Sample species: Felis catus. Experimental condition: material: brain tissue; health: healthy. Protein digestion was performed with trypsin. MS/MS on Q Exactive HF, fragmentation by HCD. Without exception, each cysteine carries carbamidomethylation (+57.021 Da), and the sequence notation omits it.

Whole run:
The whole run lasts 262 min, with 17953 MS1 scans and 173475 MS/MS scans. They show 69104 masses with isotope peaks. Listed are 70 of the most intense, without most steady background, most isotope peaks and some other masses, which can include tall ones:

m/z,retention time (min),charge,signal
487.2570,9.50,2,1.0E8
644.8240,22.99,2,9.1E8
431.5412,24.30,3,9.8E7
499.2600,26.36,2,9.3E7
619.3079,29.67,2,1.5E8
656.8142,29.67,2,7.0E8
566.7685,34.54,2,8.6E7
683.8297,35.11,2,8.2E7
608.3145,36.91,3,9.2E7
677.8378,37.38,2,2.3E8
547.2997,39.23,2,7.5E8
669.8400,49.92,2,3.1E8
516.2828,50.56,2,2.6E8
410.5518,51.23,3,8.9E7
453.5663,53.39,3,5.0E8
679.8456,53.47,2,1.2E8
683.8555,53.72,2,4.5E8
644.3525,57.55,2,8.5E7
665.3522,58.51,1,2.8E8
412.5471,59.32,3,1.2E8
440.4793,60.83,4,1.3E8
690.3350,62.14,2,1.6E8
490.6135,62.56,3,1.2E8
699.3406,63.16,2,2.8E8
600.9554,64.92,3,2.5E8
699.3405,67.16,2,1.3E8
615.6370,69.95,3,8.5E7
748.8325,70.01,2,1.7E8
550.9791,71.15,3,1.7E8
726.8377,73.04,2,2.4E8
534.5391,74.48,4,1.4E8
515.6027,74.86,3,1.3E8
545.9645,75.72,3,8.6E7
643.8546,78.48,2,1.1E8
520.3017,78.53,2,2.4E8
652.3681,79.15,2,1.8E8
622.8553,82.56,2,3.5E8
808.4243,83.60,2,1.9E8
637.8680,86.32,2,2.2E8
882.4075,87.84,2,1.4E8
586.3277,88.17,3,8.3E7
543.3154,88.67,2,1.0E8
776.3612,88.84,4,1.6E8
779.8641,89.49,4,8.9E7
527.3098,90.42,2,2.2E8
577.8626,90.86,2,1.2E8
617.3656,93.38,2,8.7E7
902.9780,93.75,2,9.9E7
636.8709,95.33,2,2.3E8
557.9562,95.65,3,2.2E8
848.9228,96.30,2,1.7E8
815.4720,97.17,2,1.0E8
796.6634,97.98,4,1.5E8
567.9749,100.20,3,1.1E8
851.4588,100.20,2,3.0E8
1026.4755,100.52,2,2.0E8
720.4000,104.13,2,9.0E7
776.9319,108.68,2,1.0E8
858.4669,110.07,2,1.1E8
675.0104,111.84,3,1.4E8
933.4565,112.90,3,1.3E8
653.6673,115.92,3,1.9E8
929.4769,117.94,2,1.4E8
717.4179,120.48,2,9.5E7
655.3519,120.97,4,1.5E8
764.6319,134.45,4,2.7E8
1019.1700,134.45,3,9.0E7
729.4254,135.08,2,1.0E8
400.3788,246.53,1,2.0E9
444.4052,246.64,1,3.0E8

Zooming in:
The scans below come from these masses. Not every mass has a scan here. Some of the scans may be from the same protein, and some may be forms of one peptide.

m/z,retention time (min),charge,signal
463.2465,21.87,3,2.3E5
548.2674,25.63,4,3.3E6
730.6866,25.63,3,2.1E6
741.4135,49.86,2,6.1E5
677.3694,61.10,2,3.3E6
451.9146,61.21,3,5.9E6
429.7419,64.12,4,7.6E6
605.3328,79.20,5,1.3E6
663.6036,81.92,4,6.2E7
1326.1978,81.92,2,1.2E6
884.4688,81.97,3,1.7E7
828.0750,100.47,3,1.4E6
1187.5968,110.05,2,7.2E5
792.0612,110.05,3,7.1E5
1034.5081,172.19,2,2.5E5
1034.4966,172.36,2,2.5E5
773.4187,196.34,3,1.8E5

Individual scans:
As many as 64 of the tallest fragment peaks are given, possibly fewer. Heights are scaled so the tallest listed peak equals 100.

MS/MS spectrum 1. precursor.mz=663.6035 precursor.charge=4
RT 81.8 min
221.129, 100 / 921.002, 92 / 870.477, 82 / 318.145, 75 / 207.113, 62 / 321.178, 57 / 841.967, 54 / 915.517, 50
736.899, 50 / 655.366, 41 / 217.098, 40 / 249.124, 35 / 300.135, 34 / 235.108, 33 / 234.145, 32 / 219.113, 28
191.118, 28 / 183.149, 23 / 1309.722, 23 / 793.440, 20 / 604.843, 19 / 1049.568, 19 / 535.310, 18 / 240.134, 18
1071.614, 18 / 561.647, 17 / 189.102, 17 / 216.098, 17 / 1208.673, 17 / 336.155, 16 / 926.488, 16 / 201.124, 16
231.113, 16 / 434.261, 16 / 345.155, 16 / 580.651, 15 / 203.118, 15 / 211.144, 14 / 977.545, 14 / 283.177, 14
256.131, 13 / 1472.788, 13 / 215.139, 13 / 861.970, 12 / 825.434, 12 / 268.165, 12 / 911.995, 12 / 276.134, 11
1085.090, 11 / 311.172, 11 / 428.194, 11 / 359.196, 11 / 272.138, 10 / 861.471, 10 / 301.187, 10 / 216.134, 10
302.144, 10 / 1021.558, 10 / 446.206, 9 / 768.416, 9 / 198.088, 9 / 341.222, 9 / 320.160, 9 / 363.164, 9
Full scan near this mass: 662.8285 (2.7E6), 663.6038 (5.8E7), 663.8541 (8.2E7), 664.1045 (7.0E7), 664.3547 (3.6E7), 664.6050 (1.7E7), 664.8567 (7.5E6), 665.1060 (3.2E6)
Likeliest peptide: FSTFAGSITGPLYTHRPPSVTISSK
P(correct): 99%
Alternative assignments: none found
From: Neurofilament medium polypeptide (NEFM, A0ABI7YX24)
Interpreted peaks: 183.149 is internal PL-CO; 191.118 is internal FA-CO; 198.088 is internal AGS-H2O; 201.124 is internal SI; 207.113 is a2; 211.144 is internal PL; 215.139 is internal IT; 216.098 is internal AGS; 216.134 is y2-H2O; 217.098 is b2-H2O; 219.113 is internal FA; 221.129 is internal TF-CO; 231.113 is internal TF-H2O; 234.145 is y2; 235.108 is b2; 249.124 is internal TF; 256.131 is internal TGP; 268.165 is internal GPL; 276.134 is internal FAG; 318.145 is b3-H2O; 320.160 is internal TFA; 321.178 is y3; 336.155 is b3; 359.196 is internal GSIT; 363.164 is internal FAGS; 434.261 is y4; 535.310 is y5; 561.647 is y15(3+); 580.651 is y16(3+); 604.843 is y11(2+); 655.366 is y12(2+); 736.899 is y13(2+); 768.416 is internal PLYTHR; 793.440 is y14(2+); 841.967 is y15(2+); 861.471 is y16-H2O(2+); 861.970 is y16-NH3(2+); 870.477 is y16(2+); 911.995 is y17-H2O(2+); 915.517 is y9; 921.002 is y17(2+); 977.545 is y18(2+); 1049.568 is y20(2+); 1071.614 is y10; 1085.090 is y21(2+); 1208.673 is y11; 1309.722 is y12; 1472.788 is y13

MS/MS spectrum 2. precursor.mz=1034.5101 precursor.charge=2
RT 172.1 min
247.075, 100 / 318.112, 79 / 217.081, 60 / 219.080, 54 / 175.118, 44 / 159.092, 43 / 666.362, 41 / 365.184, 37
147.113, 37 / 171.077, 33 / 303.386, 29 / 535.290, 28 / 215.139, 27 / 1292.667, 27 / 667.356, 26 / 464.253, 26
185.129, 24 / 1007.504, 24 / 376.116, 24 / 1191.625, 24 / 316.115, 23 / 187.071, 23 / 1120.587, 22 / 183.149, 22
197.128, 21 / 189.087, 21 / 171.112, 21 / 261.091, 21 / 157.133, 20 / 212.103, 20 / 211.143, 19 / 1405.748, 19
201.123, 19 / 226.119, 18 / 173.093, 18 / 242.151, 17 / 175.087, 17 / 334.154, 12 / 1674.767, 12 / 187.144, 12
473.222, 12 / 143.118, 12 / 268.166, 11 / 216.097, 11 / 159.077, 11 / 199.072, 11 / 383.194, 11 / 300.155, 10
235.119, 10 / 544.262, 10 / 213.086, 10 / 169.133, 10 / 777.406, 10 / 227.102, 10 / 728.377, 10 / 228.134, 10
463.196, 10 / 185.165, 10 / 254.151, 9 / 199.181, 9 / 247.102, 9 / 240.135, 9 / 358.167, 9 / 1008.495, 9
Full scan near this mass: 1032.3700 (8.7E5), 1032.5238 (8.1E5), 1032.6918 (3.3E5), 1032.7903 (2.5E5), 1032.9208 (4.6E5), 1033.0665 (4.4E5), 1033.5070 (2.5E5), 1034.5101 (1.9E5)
Likeliest peptide: SEMEDALTAITEELAVSMK
P(correct): 99%
Alternative assignments: none found
From: Neurofilament medium polypeptide (NEFM, A0ABI7YX24)
Interpreted peaks: 147.113 is y1; 189.087 is a2; 199.072 is b2-H2O; 217.081 is b2; 300.155 is internal DAL; 316.115 is internal EDA; 365.184 is y3; 376.116 is internal MED; 464.253 is y4; 473.222 is internal ITEE; 535.290 is y5; 777.406 is y7; 1007.504 is y9; 1120.587 is y10; 1191.625 is y11; 1292.667 is y12; 1405.748 is y13

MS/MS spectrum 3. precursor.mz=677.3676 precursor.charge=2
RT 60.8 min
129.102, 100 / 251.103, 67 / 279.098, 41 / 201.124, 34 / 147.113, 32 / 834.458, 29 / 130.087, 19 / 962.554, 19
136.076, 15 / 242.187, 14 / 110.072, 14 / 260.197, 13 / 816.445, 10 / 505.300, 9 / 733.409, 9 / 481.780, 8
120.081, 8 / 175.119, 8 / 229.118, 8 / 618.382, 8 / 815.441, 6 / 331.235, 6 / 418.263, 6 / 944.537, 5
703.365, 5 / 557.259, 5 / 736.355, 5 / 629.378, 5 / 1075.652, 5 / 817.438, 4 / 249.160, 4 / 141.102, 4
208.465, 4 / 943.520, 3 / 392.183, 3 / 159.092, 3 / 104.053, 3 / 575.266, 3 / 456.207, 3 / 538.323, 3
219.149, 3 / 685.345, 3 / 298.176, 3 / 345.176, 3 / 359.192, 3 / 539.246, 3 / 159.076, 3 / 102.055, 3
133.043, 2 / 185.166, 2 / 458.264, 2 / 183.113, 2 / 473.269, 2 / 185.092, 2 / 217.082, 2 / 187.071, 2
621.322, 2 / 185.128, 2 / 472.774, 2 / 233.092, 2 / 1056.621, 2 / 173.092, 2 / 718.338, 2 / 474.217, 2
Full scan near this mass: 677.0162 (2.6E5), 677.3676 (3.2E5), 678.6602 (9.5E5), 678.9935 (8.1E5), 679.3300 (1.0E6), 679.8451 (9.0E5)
Likeliest peptide: DYLKTDISSALK
P(correct): 99%
Alternative assignments: none found
From: Neurofilament medium polypeptide (NEFM, A0ABI7YX24)
Interpreted peaks: 129.102 is y1-H2O; 130.087 is y1-NH3; 136.076 is Imm-Y; 147.113 is y1; 159.076 is internal SA; 183.113 is internal IS-H2O; 185.128 is internal AL; 201.124 is internal IS; 217.082 is internal TD; 229.118 is internal DI; 242.187 is y2-H2O; 251.103 is a2; 260.197 is y2; 279.098 is b2; 331.235 is y3; 345.176 is internal KTD; 359.192 is internal ISSA; 392.183 is b3; 418.263 is y4; 458.264 is internal LKTD; 472.774 is y9-H2O(2+); 473.269 is y9-NH3(2+); 481.780 is y9(2+); 505.300 is y5; 538.323 is y10(2+); 618.382 is y6; 621.322 is b5; 718.338 is b6-H2O; 733.409 is y7; 736.355 is b6; 816.445 is y8-H2O; 817.438 is y8-NH3; 834.458 is y8; 944.537 is y9-H2O; 962.554 is y9

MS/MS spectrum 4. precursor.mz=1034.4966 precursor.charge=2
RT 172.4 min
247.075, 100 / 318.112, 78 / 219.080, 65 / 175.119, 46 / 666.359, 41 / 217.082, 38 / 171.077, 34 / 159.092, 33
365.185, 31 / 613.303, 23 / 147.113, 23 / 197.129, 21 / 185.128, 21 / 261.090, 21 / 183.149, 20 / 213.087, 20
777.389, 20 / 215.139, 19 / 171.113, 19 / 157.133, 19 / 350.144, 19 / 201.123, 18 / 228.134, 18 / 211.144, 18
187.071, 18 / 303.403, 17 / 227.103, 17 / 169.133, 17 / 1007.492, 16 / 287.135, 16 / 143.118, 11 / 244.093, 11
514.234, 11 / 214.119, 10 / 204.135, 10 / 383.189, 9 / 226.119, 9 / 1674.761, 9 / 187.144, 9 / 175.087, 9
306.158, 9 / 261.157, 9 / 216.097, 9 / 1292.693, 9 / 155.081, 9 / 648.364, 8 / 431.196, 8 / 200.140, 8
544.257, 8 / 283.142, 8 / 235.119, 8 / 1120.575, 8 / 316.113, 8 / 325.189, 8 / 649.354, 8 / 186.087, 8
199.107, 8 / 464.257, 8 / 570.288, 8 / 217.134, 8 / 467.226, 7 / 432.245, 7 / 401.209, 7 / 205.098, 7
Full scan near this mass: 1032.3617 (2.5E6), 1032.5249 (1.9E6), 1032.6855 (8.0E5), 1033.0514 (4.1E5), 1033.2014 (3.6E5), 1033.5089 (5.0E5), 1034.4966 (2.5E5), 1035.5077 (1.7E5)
Same precursor as scan 2 and at about the same time. Shared peaks include that scan's b2, y1, y3, y4, y9, y10 and y12.
Likeliest peptide: SEMEDALTAITEELAVSMK
P(correct): 90%
Alternative assignments: none found
From: Neurofilament medium polypeptide (NEFM, A0ABI7YX24)
Interpreted peaks: 147.113 is y1; 217.082 is b2; 365.185 is y3; 464.257 is y4; 648.364 is y6; 1007.492 is y9; 1120.575 is y10; 1292.693 is y12

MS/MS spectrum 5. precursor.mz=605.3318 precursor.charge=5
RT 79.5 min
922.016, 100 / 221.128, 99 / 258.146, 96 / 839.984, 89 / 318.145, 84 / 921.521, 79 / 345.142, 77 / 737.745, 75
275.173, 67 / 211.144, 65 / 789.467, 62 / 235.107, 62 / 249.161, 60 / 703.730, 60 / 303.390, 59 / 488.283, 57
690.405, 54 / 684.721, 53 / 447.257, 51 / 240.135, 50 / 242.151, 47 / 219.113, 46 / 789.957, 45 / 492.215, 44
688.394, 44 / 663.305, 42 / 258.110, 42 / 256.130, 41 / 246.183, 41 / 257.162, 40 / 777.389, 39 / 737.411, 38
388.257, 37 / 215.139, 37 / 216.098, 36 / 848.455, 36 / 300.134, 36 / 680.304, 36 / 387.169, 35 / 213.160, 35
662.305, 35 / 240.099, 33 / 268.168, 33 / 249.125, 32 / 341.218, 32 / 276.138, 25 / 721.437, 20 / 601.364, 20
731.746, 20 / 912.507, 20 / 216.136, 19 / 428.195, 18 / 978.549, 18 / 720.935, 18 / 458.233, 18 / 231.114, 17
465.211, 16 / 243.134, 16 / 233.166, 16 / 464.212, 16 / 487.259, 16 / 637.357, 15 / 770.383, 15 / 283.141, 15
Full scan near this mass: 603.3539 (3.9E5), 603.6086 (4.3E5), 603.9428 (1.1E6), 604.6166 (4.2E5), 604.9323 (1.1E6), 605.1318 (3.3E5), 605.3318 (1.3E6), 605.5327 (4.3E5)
Likeliest peptide: FSTFAGSITGPLYTHRPPSVTISSKIQK with an M+2 precursor
P(correct): 90%
Alternative assignments: none found
From: Neurofilament medium polypeptide (NEFM, A0ABI7YX24)
Interpreted peaks: 216.098 is internal AGS; 235.107 is b2; 256.130 is internal TGP; 257.162 is y2-H2O; 258.146 is y2-NH3; 268.168 is internal GPL; 275.173 is y2; 318.145 is b3-H2O; 388.257 is y3; 465.211 is b4-H2O; 680.304 is b7-H2O; 684.721 is y18(3+); 690.405 is y6; 703.730 is y19(3+); 720.935 is y13(2+); 721.437 is y13(2+) M+1; 737.411 is y20(3+); 737.745 is y20(3+) M+1; 789.467 is y14(2+); 839.984 is y15(2+); 912.507 is y16-H2O(2+); 921.521 is y16(2+); 922.016 is y16(2+) M+1

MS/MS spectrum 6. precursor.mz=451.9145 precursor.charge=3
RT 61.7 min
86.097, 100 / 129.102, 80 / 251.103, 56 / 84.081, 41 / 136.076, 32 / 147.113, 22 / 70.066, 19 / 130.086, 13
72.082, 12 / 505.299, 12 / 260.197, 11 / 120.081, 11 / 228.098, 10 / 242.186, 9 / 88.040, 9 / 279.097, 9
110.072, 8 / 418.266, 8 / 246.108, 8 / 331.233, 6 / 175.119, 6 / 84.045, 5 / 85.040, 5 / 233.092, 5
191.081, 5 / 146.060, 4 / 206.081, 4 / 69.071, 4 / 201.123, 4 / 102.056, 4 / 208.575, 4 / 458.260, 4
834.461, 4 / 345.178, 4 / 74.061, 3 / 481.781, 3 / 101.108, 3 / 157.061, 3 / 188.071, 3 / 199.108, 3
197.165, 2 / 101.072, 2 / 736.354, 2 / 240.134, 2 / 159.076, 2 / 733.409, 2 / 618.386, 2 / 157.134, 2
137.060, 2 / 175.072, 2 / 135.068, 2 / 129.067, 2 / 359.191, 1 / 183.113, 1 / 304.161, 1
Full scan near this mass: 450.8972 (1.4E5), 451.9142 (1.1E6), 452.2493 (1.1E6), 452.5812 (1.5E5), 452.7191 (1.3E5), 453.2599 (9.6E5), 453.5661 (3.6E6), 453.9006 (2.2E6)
The same neutral mass as scan 3, in a different charge state. Recurring here: that scan's y2, y3, y4, y5, y6, y7, y8 and y9(2+).
Likeliest peptide: DYLKTDISSALK
P(correct): 99%
Alternative assignments: none found
From: Neurofilament medium polypeptide (NEFM, A0ABI7YX24)
Interpreted peaks: 74.061 is y1(2+); 84.081 is Imm-K-NH3; 86.097 is Imm-L/I; 88.040 is a1; 101.108 is Imm-K; 129.102 is y1-H2O; 130.086 is y1-NH3; 136.076 is Imm-Y; 147.113 is y1; 157.061 is internal SS-H2O; 159.076 is internal SA; 175.072 is internal SS; 201.123 is y4-NH3(2+); 228.098 is internal SSA-H2O; 242.186 is y2-H2O; 246.108 is internal SSA; 251.103 is a2; 260.197 is y2; 279.097 is b2; 331.233 is y3; 345.178 is internal KTD; 359.191 is internal ISSA; 418.266 is y4; 458.260 is internal LKTD; 481.781 is y9(2+); 505.299 is y5; 618.386 is y6; 733.409 is y7; 736.354 is b6; 834.461 is y8

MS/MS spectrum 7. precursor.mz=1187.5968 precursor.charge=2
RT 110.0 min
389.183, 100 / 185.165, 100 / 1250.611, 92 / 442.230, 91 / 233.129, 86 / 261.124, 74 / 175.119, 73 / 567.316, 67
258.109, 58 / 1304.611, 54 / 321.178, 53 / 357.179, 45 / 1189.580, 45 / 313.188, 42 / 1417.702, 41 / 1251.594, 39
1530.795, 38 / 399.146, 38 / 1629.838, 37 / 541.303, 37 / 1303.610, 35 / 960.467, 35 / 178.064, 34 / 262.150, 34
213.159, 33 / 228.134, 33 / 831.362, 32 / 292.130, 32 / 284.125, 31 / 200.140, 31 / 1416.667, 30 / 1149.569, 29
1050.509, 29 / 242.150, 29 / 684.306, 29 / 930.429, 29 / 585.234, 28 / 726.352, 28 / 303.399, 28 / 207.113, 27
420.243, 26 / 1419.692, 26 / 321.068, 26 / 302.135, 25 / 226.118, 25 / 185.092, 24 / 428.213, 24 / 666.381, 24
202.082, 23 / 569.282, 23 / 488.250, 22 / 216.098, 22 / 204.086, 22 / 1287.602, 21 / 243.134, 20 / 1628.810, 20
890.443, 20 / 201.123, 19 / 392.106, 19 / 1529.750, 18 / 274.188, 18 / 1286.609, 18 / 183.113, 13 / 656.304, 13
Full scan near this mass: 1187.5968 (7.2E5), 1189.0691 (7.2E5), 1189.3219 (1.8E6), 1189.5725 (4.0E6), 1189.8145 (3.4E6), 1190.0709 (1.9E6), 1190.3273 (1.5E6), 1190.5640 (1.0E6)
Likeliest peptide: AIQEVVADGAGLPGEDWVFVSSK
P(correct): 90%
Alternative assignments: none found
From: GDP-L-fucose synthase (GFUS, A0ABI7VUK0)
Interpreted peaks: 313.188 is b3; 321.178 is y3; 420.243 is y4; 442.230 is b4; 541.303 is b5; 567.316 is y5; 666.381 is y6; 1250.611 is y11

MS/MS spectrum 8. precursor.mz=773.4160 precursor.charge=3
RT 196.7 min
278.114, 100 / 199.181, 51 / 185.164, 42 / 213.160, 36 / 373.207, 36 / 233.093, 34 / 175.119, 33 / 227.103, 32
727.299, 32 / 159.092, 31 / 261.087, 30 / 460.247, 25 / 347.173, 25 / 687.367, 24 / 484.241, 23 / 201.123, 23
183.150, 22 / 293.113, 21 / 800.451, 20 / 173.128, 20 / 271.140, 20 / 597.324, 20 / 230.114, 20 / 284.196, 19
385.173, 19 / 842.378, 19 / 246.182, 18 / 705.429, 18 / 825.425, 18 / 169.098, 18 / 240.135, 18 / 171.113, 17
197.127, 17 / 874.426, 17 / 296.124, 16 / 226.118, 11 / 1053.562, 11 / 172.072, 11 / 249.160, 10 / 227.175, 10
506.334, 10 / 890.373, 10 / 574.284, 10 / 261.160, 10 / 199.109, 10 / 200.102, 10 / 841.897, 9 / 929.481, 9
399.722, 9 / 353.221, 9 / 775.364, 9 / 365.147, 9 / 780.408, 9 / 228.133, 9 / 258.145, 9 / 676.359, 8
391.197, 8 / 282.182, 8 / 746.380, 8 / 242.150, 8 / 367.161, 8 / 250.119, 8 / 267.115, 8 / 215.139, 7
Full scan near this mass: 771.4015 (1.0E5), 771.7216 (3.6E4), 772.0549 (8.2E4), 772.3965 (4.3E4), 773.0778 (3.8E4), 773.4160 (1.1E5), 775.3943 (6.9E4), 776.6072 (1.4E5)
Likeliest peptide: LGLALNFSVFYYEILNSPEK with an M+1 precursor
P(correct): 90%
Alternative assignments: none found
Interpreted peaks: 171.113 is b2; 258.145 is y2-H2O; 284.196 is b3; 373.207 is y3; 460.247 is y4; 574.284 is y5; 687.367 is y6; 800.451 is y7; 929.481 is y8

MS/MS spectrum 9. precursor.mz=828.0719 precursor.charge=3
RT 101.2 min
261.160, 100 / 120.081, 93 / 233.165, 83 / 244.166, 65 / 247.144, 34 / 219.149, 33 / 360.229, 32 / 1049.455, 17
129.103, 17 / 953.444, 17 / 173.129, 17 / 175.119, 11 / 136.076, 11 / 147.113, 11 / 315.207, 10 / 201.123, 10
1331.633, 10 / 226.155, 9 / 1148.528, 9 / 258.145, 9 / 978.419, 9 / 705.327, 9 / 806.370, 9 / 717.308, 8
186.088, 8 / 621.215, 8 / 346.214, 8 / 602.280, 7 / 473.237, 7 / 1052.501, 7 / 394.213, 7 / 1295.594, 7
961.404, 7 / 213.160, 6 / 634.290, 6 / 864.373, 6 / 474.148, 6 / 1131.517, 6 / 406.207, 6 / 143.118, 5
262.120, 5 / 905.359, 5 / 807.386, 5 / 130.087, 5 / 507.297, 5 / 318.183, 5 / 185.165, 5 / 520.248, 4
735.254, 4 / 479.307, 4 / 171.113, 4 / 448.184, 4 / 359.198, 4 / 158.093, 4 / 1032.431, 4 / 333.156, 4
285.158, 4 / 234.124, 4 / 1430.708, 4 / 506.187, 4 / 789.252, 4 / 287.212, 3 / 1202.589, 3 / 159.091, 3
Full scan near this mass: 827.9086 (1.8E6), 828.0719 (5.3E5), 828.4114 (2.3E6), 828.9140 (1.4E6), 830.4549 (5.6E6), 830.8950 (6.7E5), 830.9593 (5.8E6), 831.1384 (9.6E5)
Likeliest peptide: SLGISPFHEYAEVVFTANNSGSR
P(correct): 99%
Alternative assignments: none found
From: Transthyretin (TTR, M3WEV9)
Interpreted peaks: 120.081 is Imm-F; 136.076 is Imm-Y; 158.093 is y1-NH3; 173.129 is a2; 175.119 is y1; 201.123 is b2; 258.145 is b3; 346.214 is internal VVF; 406.207 is y4; 520.248 is y5; 634.290 is y6; 705.327 is y7; 806.370 is y8; 953.444 is y9; 1202.589 is b11; 1331.633 is b12; 1430.708 is b13

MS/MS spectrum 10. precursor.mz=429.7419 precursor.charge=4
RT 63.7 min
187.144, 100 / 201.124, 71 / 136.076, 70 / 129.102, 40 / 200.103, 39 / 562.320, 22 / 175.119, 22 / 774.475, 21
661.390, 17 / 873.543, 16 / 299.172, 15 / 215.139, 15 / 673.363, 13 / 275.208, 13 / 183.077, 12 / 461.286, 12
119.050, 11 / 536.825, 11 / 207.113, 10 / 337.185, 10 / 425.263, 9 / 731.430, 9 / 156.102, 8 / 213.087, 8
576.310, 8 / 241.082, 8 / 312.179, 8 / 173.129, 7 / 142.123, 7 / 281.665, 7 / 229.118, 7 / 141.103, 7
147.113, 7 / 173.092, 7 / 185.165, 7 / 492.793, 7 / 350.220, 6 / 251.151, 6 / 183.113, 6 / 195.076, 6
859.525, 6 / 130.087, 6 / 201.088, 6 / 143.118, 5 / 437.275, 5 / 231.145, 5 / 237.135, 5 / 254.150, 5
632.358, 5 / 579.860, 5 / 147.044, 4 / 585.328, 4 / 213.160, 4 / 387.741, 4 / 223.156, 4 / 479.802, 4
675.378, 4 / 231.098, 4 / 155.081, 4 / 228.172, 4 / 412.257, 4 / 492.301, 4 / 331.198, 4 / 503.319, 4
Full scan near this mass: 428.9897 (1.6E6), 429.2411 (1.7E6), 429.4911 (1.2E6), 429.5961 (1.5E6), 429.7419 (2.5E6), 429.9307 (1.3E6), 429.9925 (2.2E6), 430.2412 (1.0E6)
Likeliest peptide: DIEEASLVKVELDKK
P(correct): 99%
Alternative assignments: none found
From: Neurofilament medium polypeptide (NEFM, A0ABI7YX24)
Interpreted peaks: 129.102 is y1-H2O; 130.087 is y1-NH3; 147.113 is y1; 201.124 is a2; 229.118 is b2; 275.208 is y2; 479.802 is y8(2+); 503.319 is y4; 579.860 is y10(2+); 632.358 is y5; 731.430 is y6; 859.525 is y7
Probable second peptide in the scan: TIAQVLVHLHR (3+), giving 175.119 is y1; 215.139 is b2; 312.179 is y2; 425.263 is y3; 562.320 is y4; 661.390 is y5; 774.475 is y6; 873.543 is y7

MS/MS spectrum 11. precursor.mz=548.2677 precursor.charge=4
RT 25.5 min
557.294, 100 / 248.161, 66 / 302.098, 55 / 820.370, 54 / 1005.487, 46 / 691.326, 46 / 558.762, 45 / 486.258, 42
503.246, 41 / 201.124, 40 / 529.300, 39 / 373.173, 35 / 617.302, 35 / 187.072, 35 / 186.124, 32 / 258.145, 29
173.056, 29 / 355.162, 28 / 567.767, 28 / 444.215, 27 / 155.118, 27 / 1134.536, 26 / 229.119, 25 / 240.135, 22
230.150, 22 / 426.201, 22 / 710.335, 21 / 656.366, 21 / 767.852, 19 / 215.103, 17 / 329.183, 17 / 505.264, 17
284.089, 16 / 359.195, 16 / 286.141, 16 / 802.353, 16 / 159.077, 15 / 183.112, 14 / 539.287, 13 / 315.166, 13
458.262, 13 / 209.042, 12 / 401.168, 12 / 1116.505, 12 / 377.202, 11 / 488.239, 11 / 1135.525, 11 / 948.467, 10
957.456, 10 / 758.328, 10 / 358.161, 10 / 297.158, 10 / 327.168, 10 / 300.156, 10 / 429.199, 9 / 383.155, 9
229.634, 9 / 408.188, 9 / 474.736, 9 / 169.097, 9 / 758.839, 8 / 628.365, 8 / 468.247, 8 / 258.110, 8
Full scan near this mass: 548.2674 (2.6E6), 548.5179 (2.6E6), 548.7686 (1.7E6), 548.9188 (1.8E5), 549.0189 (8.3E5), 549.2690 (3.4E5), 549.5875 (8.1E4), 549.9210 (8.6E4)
Likeliest peptide: KEDIAVN[+0.9840]GEVEGKEGEQETK
P(correct): 98%
Alternative assignments: none found
From: Neurofilament medium polypeptide (NEFM, A0ABI7YX24)
Interpreted peaks: 159.077 is internal GE-CO; 173.056 is internal N[+0.9840]G; 186.124 is internal GK; 187.072 is internal GE; 201.124 is internal DI-CO; 215.103 is internal VN[+0.9840]; 229.119 is internal DI; 230.150 is a2; 240.135 is b2-H2O; 248.161 is y2; 258.110 is internal EQ; 258.145 is b2; 284.089 is internal N[+0.9840]GE-H2O; 286.141 is internal AVN[+0.9840]; 297.158 is internal EGK-H2O; 300.156 is internal DIA; 302.098 is internal N[+0.9840]GE; 315.166 is internal EGK; 355.162 is b3-H2O; 358.161 is internal EDI; 359.195 is y3-H2O; 373.173 is b3; 377.202 is y3; 401.168 is internal VN[+0.9840]GE; 429.199 is internal EDIA; 458.262 is a4; 468.247 is b4-H2O; 474.736 is y8(2+); 486.258 is b4; 488.239 is y4-NH3; 503.246 is y9(2+); 505.264 is y4; 529.300 is a5; 539.287 is b5-H2O; 557.294 is b5; 558.762 is y10-H2O(2+); 567.767 is y10(2+); 617.302 is y11(2+); 628.365 is a6; 656.366 is b6; 691.326 is y6; 710.335 is y13(2+); 758.839 is y14-H2O(2+); 767.852 is y14(2+); 802.353 is y7-H2O; 820.370 is y7; 948.467 is y8; 957.456 is b9; 1005.487 is y9; 1134.536 is y10

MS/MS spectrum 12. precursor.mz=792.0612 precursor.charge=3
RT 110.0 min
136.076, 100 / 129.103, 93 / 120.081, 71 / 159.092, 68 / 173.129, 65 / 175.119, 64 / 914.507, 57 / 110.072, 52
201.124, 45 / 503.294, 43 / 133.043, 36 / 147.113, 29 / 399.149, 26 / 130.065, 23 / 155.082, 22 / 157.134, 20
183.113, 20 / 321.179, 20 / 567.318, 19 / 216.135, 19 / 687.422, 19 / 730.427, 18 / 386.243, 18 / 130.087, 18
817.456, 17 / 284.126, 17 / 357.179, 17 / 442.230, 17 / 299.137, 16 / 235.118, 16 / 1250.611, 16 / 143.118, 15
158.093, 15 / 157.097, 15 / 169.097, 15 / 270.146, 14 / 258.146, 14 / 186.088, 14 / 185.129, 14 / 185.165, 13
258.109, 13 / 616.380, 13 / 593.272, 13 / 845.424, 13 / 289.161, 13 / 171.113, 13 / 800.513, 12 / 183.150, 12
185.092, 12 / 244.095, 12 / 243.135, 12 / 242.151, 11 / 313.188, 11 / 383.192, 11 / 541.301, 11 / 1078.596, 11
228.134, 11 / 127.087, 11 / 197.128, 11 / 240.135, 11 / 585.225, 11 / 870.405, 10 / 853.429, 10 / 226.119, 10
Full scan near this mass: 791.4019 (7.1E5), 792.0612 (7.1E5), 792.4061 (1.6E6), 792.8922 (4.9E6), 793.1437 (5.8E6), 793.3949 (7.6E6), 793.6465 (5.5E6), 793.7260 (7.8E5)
The same neutral mass as scan 7, in a different charge state and at about the same time. Shared peaks include scan 7's b3, b4, b5, y3, y5 and y11.
Likeliest peptide: AIQEVVADGAGLPGEDWVFVSSK
P(correct): 90%
Alternative assignments: none found
From: GDP-L-fucose synthase (GFUS, A0ABI7VUK0)
Interpreted peaks: 120.081 is Imm-F; 129.103 is y1-H2O; 130.087 is y1-NH3; 147.113 is y1; 157.134 is a2; 159.092 is Imm-W; 185.129 is b2; 186.088 is internal GAG; 216.135 is y2-H2O; 242.151 is internal AGL; 244.095 is internal ADG; 284.126 is internal PGE; 313.188 is b3; 321.179 is y3; 357.179 is internal QEV; 442.230 is b4; 541.301 is b5; 567.318 is y5; 1250.611 is y11

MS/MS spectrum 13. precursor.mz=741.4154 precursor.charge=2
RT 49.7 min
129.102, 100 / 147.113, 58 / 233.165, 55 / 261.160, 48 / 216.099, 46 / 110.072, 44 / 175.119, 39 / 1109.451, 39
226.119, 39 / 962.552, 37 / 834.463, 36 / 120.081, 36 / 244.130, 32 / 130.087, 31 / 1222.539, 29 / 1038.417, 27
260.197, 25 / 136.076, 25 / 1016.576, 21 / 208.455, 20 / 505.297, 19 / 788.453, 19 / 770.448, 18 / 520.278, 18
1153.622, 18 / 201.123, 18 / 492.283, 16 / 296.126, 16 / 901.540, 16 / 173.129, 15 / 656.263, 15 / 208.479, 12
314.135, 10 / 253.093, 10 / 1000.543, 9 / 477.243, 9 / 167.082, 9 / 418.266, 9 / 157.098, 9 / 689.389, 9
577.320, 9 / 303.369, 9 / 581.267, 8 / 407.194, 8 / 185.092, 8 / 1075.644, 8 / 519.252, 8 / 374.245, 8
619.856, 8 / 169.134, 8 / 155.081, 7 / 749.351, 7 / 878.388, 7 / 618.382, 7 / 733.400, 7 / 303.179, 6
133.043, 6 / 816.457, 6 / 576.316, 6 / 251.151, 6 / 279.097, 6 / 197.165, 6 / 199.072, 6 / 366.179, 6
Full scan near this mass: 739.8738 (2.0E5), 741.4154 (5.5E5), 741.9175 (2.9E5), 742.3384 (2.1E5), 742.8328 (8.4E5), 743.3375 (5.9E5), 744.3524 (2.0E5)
Compared with scan 6, the neutral mass is about 128.09 Da heavier. The peaks in common include scan 6's y1, y2, y4, y5, y6 and y8. Shifted by that mass: that scan's b2 to 407.194 (b3 here).
Likeliest peptide: KDYLKTDISSALK
P(correct): 99%
Alternative assignments: none found
From: Neurofilament medium polypeptide (NEFM, A0ABI7YX24)
Interpreted peaks: 129.102 is y1-H2O; 130.087 is y1-NH3; 136.076 is Imm-Y; 147.113 is y1; 226.119 is b2-H2O; 244.130 is b2; 260.197 is y2; 407.194 is b3; 418.266 is y4; 492.283 is a4; 505.297 is y5; 520.278 is b4; 618.382 is y6; 619.856 is y11(2+); 834.463 is y8; 962.552 is y9; 1075.644 is y10
Probable second peptide in the scan: FLLACETESEQR (2+), giving 175.119 is y1; 261.160 is b2; 303.179 is y2; 374.245 is b3; 519.252 is y4; 878.388 is y7; 1038.417 is y8; 1109.451 is y9; 1222.539 is y10

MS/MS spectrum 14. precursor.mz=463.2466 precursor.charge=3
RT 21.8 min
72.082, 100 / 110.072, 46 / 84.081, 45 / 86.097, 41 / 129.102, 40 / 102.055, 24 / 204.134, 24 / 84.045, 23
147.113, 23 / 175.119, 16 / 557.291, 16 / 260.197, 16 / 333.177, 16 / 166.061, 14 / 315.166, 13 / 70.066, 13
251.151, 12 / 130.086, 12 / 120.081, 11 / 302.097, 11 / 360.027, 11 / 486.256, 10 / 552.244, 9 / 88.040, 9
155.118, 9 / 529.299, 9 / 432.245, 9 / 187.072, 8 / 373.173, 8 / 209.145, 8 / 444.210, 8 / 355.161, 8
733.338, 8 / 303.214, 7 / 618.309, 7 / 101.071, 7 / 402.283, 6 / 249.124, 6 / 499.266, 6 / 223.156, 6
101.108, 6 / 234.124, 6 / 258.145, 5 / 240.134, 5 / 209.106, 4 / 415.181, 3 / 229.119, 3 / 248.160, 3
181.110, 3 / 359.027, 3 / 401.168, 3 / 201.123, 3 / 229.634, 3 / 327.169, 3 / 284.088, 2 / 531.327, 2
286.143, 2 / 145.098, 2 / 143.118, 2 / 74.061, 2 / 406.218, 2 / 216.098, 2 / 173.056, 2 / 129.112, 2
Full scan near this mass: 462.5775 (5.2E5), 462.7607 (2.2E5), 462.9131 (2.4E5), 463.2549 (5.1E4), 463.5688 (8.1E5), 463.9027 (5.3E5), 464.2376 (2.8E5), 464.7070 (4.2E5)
Against scan 11, this peptide measures about 802.32 Da lighter. Shared peaks include scan 11's b2, b3, b4 and b5.
Likeliest peptide: KEDIAVNGEVEGK
P(correct): 99%
Alternative assignments: none found
From: Neurofilament medium polypeptide (NEFM, A0ABI7YX24)
Interpreted peaks: 72.082 is Imm-V; 74.061 is y1(2+); 84.045 is Imm-E-H2O; 84.081 is Imm-K-NH3; 86.097 is Imm-L/I; 88.040 is Imm-D; 101.108 is a1; 102.055 is Imm-E; 129.102 is y1-H2O; 130.086 is y1-NH3; 147.113 is y1; 187.072 is internal GE; 201.123 is internal DI-CO; 204.134 is y2; 229.119 is internal DI; 240.134 is b2-H2O; 258.145 is b2; 315.166 is y3-H2O; 333.177 is y3; 355.161 is b3-H2O; 373.173 is b3; 415.181 is internal GEVE; 432.245 is y4; 486.256 is b4; 499.266 is y10-H2O(2+); 529.299 is a5; 557.291 is b5; 618.309 is y6

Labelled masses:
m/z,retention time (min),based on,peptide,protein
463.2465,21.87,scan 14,KEDIAVNGEVEGK,NEFM
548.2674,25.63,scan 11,KEDIAVN[+0.9840]GEVEGKEGEQETK,NEFM
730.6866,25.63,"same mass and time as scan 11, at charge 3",KEDIAVN[+0.9840]GEVEGKEGEQETK,NEFM
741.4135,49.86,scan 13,KDYLKTDISSALK,NEFM
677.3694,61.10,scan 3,DYLKTDISSALK,NEFM
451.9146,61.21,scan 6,DYLKTDISSALK,NEFM
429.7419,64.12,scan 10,DIEEASLVKVELDKK,NEFM
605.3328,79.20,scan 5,FSTFAGSITGPLYTHRPPSVTISSKIQK with an M+2 precursor,NEFM
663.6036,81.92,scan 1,FSTFAGSITGPLYTHRPPSVTISSK,NEFM
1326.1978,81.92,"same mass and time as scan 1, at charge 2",FSTFAGSITGPLYTHRPPSVTISSK,NEFM
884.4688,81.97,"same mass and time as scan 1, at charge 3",FSTFAGSITGPLYTHRPPSVTISSK,NEFM
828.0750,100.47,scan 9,SLGISPFHEYAEVVFTANNSGSR,TTR
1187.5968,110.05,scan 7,AIQEVVADGAGLPGEDWVFVSSK,GFUS
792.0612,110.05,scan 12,AIQEVVADGAGLPGEDWVFVSSK,GFUS
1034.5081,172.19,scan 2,SEMEDALTAITEELAVSMK,NEFM
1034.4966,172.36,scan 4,SEMEDALTAITEELAVSMK,NEFM
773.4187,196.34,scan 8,LGLALNFSVFYYEILNSPEK with an M+1 precursor,-

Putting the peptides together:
- Scans 1, 2, 3, 4, 5, 6, 10, 11, 13 and 14: 8 peptides of Neurofilament medium polypeptide (NEFM, A0ABI7YX24). These scans cover residues 209-223, 259-271, 412-439, 468-486 and 743-762 of its 861 residues.